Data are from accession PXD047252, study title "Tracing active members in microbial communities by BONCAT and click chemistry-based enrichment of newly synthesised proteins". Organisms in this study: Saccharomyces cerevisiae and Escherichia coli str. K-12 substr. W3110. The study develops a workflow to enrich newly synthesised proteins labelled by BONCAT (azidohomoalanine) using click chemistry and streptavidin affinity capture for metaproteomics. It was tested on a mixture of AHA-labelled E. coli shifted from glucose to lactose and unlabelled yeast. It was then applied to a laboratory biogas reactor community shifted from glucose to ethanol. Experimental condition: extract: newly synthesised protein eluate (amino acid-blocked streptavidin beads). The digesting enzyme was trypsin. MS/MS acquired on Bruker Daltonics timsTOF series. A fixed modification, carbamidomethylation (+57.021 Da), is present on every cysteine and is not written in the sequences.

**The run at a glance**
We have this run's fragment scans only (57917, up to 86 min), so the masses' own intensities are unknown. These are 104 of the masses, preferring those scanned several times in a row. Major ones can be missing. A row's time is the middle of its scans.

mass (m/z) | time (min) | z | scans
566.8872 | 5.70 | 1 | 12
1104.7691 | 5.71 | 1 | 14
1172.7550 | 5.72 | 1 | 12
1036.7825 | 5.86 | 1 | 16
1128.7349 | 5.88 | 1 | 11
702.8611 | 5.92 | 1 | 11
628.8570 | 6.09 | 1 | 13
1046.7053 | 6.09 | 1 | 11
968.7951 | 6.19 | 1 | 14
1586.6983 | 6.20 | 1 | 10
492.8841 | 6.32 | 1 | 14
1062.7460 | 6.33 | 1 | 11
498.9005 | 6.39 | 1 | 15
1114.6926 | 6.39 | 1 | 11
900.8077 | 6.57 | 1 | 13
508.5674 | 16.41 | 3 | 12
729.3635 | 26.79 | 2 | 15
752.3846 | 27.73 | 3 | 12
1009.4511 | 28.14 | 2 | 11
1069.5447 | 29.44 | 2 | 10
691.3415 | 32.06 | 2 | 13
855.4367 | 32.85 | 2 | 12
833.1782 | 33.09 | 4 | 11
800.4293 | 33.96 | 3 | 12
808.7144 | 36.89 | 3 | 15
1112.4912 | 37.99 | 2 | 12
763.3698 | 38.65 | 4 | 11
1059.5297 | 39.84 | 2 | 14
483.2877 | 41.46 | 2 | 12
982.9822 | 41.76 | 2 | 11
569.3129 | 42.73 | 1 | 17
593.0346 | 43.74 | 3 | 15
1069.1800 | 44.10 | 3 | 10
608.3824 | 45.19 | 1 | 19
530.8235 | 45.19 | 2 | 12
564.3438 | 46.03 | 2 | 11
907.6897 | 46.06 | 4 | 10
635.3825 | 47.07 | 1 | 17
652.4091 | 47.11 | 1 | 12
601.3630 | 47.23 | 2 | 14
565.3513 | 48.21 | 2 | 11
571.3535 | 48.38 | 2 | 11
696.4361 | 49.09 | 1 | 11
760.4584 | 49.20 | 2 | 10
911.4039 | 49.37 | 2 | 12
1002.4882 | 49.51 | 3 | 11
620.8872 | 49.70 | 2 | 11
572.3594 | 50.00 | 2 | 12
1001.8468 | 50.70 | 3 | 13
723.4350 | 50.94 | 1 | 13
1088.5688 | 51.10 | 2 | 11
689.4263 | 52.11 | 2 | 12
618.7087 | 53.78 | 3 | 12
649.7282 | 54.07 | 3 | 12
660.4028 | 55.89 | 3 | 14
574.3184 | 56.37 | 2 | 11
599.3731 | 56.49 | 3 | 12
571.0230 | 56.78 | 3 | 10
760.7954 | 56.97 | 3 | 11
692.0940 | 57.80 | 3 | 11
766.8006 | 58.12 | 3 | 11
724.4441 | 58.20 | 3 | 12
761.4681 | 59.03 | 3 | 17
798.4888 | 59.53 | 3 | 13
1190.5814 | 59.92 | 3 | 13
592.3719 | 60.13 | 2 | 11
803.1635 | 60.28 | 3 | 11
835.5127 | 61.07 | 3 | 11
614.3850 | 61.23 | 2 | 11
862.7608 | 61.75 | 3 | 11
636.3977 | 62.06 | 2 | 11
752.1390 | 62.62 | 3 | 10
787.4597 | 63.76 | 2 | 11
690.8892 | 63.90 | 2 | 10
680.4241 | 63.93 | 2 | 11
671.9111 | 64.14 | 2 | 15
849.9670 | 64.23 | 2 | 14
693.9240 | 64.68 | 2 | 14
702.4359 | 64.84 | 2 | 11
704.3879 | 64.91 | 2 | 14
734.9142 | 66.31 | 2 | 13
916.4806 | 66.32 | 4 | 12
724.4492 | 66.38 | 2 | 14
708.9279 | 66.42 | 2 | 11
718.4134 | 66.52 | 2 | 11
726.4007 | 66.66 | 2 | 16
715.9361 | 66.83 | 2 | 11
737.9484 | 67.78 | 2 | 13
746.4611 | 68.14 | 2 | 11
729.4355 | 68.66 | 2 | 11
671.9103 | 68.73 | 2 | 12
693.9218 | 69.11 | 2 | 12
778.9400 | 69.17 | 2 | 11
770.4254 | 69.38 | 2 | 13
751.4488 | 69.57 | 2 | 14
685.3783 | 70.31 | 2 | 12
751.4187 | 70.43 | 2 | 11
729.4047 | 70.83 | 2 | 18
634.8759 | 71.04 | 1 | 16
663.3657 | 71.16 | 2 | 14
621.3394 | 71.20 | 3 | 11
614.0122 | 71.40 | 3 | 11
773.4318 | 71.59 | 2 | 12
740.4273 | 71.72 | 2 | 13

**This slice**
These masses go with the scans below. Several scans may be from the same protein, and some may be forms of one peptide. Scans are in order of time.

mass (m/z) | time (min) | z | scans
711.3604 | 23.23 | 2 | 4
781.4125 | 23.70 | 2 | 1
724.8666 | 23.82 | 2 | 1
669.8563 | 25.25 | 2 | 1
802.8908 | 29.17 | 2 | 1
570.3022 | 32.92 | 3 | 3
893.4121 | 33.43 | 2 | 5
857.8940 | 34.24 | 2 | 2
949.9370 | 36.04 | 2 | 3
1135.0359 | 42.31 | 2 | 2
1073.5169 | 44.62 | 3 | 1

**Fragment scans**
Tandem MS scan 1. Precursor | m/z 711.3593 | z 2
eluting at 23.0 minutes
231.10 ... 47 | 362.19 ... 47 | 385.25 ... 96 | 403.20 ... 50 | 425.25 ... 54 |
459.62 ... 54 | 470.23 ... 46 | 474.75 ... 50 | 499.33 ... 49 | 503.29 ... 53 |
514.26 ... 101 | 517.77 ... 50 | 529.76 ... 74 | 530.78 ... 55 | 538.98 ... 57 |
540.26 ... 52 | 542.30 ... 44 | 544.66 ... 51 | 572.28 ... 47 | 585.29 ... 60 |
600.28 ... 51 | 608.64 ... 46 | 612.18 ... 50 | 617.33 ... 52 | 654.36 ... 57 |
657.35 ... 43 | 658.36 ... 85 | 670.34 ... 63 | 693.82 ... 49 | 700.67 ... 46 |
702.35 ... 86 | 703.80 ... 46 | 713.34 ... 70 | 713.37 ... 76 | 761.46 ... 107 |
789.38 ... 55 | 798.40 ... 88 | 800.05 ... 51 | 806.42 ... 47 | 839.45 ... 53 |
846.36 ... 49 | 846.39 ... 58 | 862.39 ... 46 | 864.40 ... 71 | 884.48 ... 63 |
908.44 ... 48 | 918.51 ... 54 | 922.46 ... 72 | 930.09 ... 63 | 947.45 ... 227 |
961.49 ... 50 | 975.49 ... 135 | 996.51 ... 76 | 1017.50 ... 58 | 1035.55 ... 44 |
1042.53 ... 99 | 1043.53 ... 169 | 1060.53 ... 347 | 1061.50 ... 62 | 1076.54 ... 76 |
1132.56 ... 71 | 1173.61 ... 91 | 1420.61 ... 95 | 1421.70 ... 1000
Peak annotations: 362.19 y3 +ITE, 1076.54 y10, 403.20 b4, 789.38 b7 +EKE, 846.39 b8 +G, 947.45 b9 +T, 1060.53 b10 +L, 1173.61 b11 +I, 1042.53 b10-H2O, 702.35 p-H2O++
Leading candidate: VVM(ox)GEKEGTLITE (firm, 99%)
From: Uridylate kinase (pyrH, P0A7F1)

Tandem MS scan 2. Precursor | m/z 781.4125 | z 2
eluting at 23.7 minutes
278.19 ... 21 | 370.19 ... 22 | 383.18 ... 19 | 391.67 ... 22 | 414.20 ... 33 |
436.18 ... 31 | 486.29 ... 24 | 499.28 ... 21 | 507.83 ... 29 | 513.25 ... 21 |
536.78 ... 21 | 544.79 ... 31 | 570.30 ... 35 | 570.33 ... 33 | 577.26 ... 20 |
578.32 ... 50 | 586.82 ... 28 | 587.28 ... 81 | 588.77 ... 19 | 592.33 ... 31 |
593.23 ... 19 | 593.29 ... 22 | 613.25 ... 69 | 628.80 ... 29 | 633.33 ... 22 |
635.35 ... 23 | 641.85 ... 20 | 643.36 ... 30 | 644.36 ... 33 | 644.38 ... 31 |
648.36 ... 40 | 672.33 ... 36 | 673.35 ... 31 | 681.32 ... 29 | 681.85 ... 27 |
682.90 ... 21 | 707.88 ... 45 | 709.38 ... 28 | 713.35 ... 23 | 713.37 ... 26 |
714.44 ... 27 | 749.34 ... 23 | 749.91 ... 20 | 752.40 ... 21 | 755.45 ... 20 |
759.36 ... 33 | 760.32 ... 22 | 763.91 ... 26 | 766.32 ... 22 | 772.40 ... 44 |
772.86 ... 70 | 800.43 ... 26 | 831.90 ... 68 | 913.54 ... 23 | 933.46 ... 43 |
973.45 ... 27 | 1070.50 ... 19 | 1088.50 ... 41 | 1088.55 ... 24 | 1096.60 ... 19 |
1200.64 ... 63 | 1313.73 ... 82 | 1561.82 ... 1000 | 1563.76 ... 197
Peak annotations: 633.33 y6, 486.29 b4, 800.43 b7 +GEK, 1200.64 b11, 1313.73 b12 +I, 707.88 b13++ +T, 648.36 b12-H2O++, 772.40 p-H2O++, 1561.82 p
Leading candidate: RVVMGEKEGTLITE (good, 90%)
From: Uridylate kinase (pyrH, P0A7F1)

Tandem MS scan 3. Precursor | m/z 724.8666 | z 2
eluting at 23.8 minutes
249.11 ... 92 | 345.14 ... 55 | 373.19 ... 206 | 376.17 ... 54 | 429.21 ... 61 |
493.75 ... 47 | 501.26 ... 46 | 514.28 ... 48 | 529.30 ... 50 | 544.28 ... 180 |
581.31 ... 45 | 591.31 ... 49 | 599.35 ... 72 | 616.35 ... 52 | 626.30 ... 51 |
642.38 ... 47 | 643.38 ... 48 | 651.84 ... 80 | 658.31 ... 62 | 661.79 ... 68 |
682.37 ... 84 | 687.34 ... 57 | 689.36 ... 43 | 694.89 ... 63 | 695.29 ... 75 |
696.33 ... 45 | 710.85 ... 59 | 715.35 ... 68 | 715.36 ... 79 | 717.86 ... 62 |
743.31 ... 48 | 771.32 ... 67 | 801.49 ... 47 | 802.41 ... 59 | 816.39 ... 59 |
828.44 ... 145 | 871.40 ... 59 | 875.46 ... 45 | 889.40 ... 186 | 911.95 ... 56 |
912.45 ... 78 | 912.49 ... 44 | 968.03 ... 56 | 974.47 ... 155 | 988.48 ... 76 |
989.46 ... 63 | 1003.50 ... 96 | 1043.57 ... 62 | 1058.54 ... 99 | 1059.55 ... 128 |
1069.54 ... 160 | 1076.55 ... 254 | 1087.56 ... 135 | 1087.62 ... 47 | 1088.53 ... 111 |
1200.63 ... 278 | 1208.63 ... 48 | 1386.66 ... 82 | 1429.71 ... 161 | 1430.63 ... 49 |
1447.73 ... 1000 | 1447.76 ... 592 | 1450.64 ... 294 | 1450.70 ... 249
Compared with scan 1, the neutral mass is about 27.01 Da heavier. Recurring here: scan 1's y10. Moved by the same mass: scan 1's b7 to 816.39, b9 to 974.47, b10 to 1087.56, b11 to 1200.63.
Peak annotations: 249.11 y2 +TE, 1076.55 y10, 373.19 b3 +(carb)-VVM, 687.34 b6 +GEK, 816.39 b7 +E, 974.47 b9 +GT, 1087.56 b10 +L, 544.28 b10++, 1200.63 b11 +I, 501.26 y9-H2O++, 1058.54 y10-H2O, 1069.54 b10-H2O, 1059.55 a10
Leading candidate: (carb)-VVMGEKEGTLITE (fair, 75%) / none of these (speculative, 25%)
From: Uridylate kinase (pyrH, P0A7F1), if the peptide is right

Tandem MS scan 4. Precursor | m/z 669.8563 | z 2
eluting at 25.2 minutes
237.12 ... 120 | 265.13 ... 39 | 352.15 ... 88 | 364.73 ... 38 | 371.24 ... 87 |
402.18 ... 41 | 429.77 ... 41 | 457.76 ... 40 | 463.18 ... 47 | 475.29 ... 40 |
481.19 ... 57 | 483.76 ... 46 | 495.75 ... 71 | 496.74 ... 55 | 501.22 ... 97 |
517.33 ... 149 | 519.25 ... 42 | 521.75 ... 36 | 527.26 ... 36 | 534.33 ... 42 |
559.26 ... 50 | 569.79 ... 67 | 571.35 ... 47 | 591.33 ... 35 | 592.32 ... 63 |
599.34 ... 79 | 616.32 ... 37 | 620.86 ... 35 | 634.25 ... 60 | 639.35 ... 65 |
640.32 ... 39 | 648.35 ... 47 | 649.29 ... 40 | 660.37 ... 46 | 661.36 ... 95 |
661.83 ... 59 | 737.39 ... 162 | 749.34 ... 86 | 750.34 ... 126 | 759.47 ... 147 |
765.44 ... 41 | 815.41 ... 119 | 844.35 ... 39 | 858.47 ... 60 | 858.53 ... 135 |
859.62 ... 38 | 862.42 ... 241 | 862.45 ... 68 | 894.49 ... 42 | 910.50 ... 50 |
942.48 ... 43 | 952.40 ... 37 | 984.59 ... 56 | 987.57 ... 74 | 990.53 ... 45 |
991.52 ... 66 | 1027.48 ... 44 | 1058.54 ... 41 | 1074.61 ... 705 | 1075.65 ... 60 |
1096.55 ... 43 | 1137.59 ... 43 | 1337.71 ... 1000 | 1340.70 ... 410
Peak annotations: 517.33 y4, 759.47 y6 +LE, 858.53 y7 +V, 429.77 y7++, 987.57 y8 +E, 1074.61 y9 +S, 352.15 b3 +TYS, 481.19 b4 +E, 463.18 b4-H2O, 237.12 a2, 661.36 p-NH3++
Leading candidate: TYSEVLEKELK (firm, 99%)
From: Uridylate kinase (pyrH, P0A7F1)

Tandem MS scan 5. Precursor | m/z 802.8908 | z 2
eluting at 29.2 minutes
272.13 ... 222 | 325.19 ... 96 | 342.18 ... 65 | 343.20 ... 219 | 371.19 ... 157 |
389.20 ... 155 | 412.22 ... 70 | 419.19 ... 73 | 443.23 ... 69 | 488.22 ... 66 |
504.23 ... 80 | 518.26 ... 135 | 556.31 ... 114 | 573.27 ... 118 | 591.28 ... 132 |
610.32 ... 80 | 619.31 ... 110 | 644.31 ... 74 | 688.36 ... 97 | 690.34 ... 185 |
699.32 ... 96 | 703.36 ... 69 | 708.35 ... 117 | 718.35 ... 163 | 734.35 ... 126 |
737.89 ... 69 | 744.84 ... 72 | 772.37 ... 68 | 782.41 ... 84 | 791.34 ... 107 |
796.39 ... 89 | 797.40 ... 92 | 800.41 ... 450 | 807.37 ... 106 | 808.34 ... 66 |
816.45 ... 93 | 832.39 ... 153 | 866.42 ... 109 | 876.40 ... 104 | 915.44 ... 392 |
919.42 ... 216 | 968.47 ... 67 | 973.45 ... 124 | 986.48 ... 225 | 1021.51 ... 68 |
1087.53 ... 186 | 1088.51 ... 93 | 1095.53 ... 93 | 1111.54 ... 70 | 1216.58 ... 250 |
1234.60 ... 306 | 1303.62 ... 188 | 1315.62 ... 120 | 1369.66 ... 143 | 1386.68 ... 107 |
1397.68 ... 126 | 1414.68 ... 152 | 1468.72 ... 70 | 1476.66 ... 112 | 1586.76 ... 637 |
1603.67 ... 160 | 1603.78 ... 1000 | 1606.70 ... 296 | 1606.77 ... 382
Peak annotations: 389.20 y4, 504.23 y5 +D, 703.36 y7 +AK, 800.41 y8 +P, 915.44 y9 +D, 986.48 y10 +A, 1087.53 y11 +T, 1234.60 y12 +F, 272.13 b3 +VDG, 371.19 b4 +V, 518.26 b5 +F, 619.31 b6 +T, 690.34 b7 +A, 973.45 b10 +DPA, 1216.58 b12 +KD, 1414.68 b14 +PT, 782.41 y8-H2O, 968.47 y10-H2O, 744.84 y15-NH3++, 1397.68 b14-NH3, 1468.72 b15-NH3, 734.35 b15-H2O++, 343.20 a4, 1386.68 a14, 412.22 int. DPAK, 419.19 int. DGVF, 610.32 int. PAKDPT
Leading candidate: VDGVFTADPAKDPTAT (firm, 99%)
From: Uridylate kinase (pyrH, P0A7F1)

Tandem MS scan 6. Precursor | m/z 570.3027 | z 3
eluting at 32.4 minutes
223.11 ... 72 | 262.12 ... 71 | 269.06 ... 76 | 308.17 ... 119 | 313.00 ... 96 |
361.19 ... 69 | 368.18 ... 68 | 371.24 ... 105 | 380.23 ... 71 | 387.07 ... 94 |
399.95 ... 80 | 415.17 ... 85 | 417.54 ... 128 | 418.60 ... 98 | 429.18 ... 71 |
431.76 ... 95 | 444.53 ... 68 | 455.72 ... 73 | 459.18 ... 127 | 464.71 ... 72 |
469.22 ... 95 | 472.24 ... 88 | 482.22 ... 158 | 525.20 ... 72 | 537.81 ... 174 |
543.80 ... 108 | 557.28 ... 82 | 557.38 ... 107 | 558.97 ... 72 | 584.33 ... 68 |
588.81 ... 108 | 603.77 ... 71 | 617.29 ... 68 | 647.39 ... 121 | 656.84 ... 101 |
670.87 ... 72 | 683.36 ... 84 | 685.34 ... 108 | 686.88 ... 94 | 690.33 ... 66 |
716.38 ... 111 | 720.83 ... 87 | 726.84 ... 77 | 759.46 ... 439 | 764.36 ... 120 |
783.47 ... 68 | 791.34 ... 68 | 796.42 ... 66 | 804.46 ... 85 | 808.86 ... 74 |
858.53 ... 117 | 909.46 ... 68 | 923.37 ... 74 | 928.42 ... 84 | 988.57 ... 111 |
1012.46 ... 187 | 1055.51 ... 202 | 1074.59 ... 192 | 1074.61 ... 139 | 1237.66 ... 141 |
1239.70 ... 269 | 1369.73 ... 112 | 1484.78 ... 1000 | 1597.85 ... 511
Compared with scan 4, the neutral mass is about 370.19 Da heavier. The peaks in common include that scan's y6, y7 and y9.
Peak annotations: 759.46 y6, 380.23 y6++, 858.53 y7 +V, 1074.61 y9 +SE, 537.81 y9++, 1237.66 y10 +Y, 472.24 b4, 617.29 b5-H2O
Leading candidate: EQLTYSEVLEKELK (tentative, 60%) / none of these (tentative, 40%)
From: Uridylate kinase (pyrH, P0A7F1), if the peptide is right

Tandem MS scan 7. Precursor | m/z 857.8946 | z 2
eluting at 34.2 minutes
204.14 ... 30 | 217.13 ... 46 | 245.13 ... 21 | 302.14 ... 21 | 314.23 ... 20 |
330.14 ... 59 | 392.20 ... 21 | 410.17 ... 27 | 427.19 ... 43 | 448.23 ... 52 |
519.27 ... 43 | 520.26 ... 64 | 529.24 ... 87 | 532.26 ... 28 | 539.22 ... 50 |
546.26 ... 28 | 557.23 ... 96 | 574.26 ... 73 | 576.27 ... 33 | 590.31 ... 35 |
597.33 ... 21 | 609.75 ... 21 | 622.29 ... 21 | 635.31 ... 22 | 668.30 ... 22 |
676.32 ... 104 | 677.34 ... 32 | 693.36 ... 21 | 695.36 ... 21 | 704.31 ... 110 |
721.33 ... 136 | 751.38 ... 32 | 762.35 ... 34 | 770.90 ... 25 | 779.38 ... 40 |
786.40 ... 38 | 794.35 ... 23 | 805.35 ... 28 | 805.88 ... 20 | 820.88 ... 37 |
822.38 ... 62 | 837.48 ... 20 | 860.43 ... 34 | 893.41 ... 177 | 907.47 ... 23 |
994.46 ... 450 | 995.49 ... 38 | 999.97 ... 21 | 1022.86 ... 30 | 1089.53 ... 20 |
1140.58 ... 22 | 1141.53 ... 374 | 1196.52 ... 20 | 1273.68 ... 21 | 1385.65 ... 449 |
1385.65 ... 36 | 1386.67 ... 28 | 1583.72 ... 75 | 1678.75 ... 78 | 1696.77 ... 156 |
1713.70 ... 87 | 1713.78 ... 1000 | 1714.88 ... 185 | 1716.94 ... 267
Peak annotations: 448.23 y3 +CLR, 519.27 y4 +A, 590.31 y5 +A, 677.34 y6 +S, 893.41 y8 +TD, 994.46 y9 +T, 1141.53 y10 +F, 1385.65 y12 +PF, 330.14 b4, 427.19 b5 +P, 574.26 b6 +F, 721.33 b7 +F, 822.38 b8 +T, 1196.52 b12, 410.17 b5-NH3, 557.23 b6-NH3, 704.31 b7-NH3, 805.35 b8-NH3, 392.20 int. PFF
Leading candidate: GTGNPFFTTDSAACLR (firm, 99%)
From: Uridylate kinase (pyrH, P0A7F1)

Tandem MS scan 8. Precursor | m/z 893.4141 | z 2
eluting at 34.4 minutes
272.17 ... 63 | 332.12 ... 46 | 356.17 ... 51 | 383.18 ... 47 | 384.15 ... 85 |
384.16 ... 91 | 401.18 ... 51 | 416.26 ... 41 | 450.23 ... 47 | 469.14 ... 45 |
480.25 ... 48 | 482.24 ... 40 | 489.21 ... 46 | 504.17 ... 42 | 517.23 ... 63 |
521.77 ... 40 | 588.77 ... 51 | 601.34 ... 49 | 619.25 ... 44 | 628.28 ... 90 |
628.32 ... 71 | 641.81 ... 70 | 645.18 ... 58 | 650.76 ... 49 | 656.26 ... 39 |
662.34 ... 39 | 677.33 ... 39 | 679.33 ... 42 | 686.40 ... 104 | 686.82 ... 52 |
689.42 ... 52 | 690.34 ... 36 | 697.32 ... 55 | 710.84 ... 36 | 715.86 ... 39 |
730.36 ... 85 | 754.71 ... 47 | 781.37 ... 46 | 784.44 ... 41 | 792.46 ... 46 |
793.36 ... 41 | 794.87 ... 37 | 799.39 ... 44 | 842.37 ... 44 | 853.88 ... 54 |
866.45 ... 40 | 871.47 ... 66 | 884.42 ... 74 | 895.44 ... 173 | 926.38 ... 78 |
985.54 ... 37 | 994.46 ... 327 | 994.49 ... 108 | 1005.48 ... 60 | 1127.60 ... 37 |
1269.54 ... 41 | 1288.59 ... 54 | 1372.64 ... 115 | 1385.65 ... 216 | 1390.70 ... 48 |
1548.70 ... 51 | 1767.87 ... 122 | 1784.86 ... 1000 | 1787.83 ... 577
Compared with scan 7, the neutral mass is about 71.04 Da heavier. Shared peaks include scan 7's y6 and y12. Moved by the same mass: that scan's b4 to 401.18 (b5 here).
Peak annotations: 677.33 y6, 1288.59 y11, 1385.65 y12 +P, 401.18 b5, 994.46 b10, 489.21 y9-NH3++, 384.16 b5-NH3, 628.28 b7-NH3, 884.42 p-H2O++
Leading candidate: AGTGNPFFTTDSAACLR (fair, 80%) / none of these (speculative, 20%)
From: Uridylate kinase (pyrH, P0A7F1), if the peptide is right

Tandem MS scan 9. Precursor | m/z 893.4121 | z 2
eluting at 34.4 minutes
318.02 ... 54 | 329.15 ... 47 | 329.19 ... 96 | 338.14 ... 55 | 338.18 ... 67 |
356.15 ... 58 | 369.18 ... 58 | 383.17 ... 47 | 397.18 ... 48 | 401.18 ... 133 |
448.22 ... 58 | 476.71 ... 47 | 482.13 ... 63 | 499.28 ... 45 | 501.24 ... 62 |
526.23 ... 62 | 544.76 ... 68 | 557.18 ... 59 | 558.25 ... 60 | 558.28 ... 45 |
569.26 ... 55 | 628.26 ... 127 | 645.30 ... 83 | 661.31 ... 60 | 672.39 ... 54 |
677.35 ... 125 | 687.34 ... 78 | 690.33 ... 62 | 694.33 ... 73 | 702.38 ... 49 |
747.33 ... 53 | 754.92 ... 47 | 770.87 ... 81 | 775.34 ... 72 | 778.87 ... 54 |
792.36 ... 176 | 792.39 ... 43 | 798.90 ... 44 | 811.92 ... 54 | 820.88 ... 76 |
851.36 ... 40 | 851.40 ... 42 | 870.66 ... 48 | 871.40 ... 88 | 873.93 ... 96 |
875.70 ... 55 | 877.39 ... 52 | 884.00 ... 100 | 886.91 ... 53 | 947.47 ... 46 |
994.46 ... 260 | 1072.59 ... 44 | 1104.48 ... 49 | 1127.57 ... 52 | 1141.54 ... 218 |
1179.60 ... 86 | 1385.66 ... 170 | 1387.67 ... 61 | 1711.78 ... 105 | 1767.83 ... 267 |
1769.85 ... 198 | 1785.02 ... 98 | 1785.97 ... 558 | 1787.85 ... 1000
Compared with scan 7, the neutral mass is about 71.04 Da heavier. Recurring here: that scan's y6, y10 and y12. Shifted by that mass: scan 7's b4 to 401.18 (b5 here), b6 to 645.30 (b7 here), b7 to 792.36 (b8 here).
Peak annotations: 677.35 y6, 1141.54 y10, 1385.66 y12 +PF, 778.87 y14++ +GN, 401.18 b5, 645.30 b7 +PF, 792.36 b8 +F, 994.46 b10 +TT, 820.88 y15-NH3++, 383.17 b5-H2O, 628.26 b7-NH3, 775.34 b8-NH3
Leading candidate: AGTGNPFFTTDSAACLR (good, 90%)
From: Uridylate kinase (pyrH, P0A7F1)

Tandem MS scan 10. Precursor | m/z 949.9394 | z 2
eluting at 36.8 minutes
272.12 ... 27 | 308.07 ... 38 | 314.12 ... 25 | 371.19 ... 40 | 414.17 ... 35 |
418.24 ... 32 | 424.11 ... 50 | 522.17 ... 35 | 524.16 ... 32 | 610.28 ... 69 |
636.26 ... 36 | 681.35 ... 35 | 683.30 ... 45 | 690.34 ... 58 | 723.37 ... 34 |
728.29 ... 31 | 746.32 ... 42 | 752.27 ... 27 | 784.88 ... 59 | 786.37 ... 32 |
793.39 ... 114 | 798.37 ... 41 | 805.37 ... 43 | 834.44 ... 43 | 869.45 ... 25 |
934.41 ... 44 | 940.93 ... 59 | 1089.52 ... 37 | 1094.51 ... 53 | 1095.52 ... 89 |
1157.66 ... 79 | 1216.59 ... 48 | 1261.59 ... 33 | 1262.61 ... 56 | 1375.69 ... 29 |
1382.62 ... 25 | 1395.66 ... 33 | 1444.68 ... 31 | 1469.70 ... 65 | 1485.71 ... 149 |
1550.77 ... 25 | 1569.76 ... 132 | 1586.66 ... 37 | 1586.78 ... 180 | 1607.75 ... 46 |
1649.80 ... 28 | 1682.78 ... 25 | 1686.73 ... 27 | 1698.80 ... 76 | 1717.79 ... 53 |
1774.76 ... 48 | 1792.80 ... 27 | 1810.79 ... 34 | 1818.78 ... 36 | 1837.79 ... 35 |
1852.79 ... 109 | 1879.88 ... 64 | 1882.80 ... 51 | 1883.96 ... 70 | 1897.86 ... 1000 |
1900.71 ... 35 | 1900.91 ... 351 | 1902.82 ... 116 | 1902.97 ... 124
Relative to scan 5, the neutral mass is about 294.10 Da heavier. The peaks in common include that scan's b3, b4, b7 and b12. Moved by the same mass: scan 5's y4 to 683.30 (y6 here), y8 to 1094.51 (y10 here).
Peak annotations: 414.17 y3 +TMY, 683.30 y6 +PTA, 1094.51 y10, 272.12 b3 +VDG, 371.19 b4 +V, 690.34 b7 +FTA, 805.37 b8 +D, 1216.59 b12, 1485.71 b15 +PTA, 1586.78 b16 +T, 1717.79 b17 +M, 1569.76 b16-NH3, 784.88 b16-H2O++, 940.93 p-H2O++
Leading candidate: VDGVFTADPAKDPTATMY (fair, 80%) / none of these (speculative, 20%)
From: Uridylate kinase (pyrH, P0A7F1), if the peptide is right

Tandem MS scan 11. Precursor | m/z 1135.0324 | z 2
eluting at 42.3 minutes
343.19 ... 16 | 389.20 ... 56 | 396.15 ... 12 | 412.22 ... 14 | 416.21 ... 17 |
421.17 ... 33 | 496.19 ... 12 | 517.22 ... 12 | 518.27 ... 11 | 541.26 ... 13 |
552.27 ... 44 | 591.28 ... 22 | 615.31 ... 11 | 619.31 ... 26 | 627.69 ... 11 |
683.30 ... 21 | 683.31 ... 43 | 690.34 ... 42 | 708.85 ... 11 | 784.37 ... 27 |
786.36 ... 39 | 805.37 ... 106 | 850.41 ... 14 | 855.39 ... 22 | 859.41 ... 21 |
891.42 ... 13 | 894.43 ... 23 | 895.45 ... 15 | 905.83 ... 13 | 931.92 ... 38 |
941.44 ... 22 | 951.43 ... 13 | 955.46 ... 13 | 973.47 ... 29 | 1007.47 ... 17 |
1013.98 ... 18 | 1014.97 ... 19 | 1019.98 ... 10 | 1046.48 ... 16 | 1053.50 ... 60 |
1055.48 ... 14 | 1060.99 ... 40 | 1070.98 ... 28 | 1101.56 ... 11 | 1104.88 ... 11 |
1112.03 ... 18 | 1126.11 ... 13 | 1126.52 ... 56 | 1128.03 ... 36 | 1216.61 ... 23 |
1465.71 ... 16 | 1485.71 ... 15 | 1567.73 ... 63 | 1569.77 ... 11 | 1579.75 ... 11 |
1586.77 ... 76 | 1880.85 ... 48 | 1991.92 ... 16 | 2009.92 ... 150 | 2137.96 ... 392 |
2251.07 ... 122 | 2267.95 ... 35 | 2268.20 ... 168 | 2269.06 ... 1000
Against scan 5, this peptide measures about 664.28 Da heavier. Shared peaks include scan 5's b5, b6, b7 and b10. Shifted by that mass: scan 5's b12 to 1880.85 (b18 here), y4 to 1053.50 (y9 here), y9 to 1579.75 (y14 here).
Peak annotations: 389.20 y3 +EQL, 552.27 y4 +Y, 683.31 y5 +M, 784.37 y6 +T, 855.39 y7 +A, 1053.50 y9 +PT, 1579.75 y14, 518.27 b5, 619.31 b6 +T, 690.34 b7 +A, 805.37 b8 +D, 973.47 b10 +PA, 1101.56 b11 +K, 1216.61 b12 +D, 1485.71 b15 +PTA, 1586.77 b16 +T, 859.41 b17++ +M, 1880.85 b18 +Y, 2009.92 b19 +E, 2137.96 b20 +Q, 941.44 y17-NH3++, 955.46 b10-H2O, 1569.77 b16-NH3, 850.41 b17-H2O++, 931.92 b18-H2O++, 1991.92 b19-H2O, 1060.99 b20-NH3++, 1126.52 p-NH3++, 2269.06 p, 421.17 int. YEQ
Leading candidate: VDGVFTADPAKDPTATMYEQL (firm, 99%)
From: Uridylate kinase (pyrH, P0A7F1)

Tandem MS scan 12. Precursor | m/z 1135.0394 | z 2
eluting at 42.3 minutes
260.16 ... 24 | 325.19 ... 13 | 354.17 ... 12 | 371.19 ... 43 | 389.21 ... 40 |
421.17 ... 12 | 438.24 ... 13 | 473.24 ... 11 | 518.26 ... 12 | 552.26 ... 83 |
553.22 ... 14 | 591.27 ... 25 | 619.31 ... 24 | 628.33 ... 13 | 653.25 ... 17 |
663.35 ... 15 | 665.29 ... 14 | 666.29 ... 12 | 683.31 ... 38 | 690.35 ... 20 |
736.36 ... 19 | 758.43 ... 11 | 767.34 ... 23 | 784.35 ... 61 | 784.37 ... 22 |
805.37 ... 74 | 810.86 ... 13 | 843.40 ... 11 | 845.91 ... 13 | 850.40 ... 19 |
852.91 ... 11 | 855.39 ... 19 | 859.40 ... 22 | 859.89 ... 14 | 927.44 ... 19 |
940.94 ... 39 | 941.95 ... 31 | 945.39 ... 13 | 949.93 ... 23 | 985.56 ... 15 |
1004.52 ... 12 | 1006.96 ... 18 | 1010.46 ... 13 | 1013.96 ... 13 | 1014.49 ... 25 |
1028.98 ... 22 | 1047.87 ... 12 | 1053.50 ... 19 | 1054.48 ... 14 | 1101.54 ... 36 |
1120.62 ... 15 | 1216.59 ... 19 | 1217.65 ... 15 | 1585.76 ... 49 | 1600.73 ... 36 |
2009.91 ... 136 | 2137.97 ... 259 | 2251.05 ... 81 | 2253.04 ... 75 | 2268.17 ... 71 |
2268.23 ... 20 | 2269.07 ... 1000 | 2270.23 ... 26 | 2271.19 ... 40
Same precursor as scan 11 and at about the same time. Recurring here: scan 11's b17++, b19, b20, y3, y4, y5, y7 and y9.
Peak annotations: 260.16 y2 +QL, 389.21 y3 +E, 552.26 y4 +Y, 683.31 y5 +M, 784.35 y6 +T, 855.39 y7 +A, 1053.50 y9 +PT, 949.93 y17++, 371.19 b4, 518.26 b5 +F, 619.31 b6 +T, 690.35 b7 +A, 805.37 b8 +D, 1101.54 b11 +PAK, 1216.59 b12 +D, 859.40 b17++, 940.94 b18++ +Y, 2009.91 b19 +E, 2137.97 b20 +Q, 665.29 y5-H2O, 666.29 y5-NH3, 767.34 y6-NH3, 850.40 b17-H2O++, 2269.07 p, 421.17 int. YEQ
Leading candidate: VDGVFTADPAKDPTATMYEQL (firm, 99%)
From: Uridylate kinase (pyrH, P0A7F1)

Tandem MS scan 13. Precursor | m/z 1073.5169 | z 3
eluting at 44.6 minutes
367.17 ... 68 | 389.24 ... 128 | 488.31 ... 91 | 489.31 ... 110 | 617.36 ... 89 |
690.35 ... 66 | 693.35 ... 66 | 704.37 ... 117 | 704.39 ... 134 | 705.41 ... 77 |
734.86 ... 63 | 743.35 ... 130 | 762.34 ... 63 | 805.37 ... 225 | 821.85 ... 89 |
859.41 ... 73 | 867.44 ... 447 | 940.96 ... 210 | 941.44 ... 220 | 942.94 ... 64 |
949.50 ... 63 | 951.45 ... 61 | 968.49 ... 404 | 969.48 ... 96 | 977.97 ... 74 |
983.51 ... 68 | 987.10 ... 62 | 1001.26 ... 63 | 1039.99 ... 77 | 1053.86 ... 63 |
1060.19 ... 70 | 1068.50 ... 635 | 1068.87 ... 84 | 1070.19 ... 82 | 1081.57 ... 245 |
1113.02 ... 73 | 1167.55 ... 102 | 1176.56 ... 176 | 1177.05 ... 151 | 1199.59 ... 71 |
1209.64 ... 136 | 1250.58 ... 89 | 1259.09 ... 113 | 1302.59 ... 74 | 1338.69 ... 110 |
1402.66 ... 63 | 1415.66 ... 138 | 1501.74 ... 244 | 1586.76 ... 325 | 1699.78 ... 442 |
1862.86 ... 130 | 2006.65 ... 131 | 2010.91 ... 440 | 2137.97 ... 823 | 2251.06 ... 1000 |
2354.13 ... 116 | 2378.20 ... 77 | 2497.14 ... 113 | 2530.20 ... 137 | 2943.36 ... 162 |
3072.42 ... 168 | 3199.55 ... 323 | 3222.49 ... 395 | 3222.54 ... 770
Against scan 12, the neutral mass is about 949.46 Da heavier. Recurring here: scan 12's b7, b8, b17++, b18++ and b20. Shifted by that mass: scan 12's y2 to 1209.64 (y10 here), y3 to 1338.69 (y11 here), y4 to 1501.74 (y12 here).
Peak annotations: 389.24 y3 +LEK, 488.31 y4 +V, 617.36 y5 +E, 704.39 y6 +S, 867.44 y7 +Y, 968.49 y8 +T, 1081.57 y9 +L, 1209.64 y10 +Q, 1338.69 y11 +E, 1501.74 y12 +Y, 690.35 b7, 805.37 b8 +D, 743.35 b15++, 1586.76 b16 +T, 859.41 b17++ +M, 940.96 b18++ +Y, 2137.97 b20 +EQ, 2251.06 b21 +L, 1176.56 b22++ +T, 1415.66 b26++, 2943.36 b27 +L, 3072.42 b28 +E, 951.45 y8-NH3, 734.86 b15-NH3++, 1699.78 b17-H2O, 1862.86 b18-H2O, 1167.55 b22-H2O++, 2497.14 b23-H2O
Leading candidate: VDGVFTADPAKDPTATMYEQLTYSEVLEK (firm, 99%)
From: Uridylate kinase (pyrH, P0A7F1)

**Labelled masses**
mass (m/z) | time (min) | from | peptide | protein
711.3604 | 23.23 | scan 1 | VVM(ox)GEKEGTLITE | pyrH
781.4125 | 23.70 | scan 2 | RVVMGEKEGTLITE | pyrH
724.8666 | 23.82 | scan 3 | (carb)-VVMGEKEGTLITE (uncertain) | pyrH, if the peptide is right
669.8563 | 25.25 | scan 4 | TYSEVLEKELK | pyrH
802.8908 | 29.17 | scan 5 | VDGVFTADPAKDPTAT | pyrH
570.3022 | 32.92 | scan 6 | EQLTYSEVLEKELK (uncertain) | pyrH, if the peptide is right
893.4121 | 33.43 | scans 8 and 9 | AGTGNPFFTTDSAACLR | pyrH
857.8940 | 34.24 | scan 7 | GTGNPFFTTDSAACLR | pyrH
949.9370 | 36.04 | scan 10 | VDGVFTADPAKDPTATMY (uncertain) | pyrH, if the peptide is right
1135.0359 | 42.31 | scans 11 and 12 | VDGVFTADPAKDPTATMYEQL | pyrH
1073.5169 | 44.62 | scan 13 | VDGVFTADPAKDPTATMYEQLTYSEVLEK | pyrH

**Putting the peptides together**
- Scans 1, 2, 4, 5, 7, 9, 11, 12 and 13: 8 peptides of Uridylate kinase (pyrH, P0A7F1). These scans cover residues 136-152, 167-198 and 228-241 of its 241 residues. Scans 3, 6, 8 and 10 may belong here too.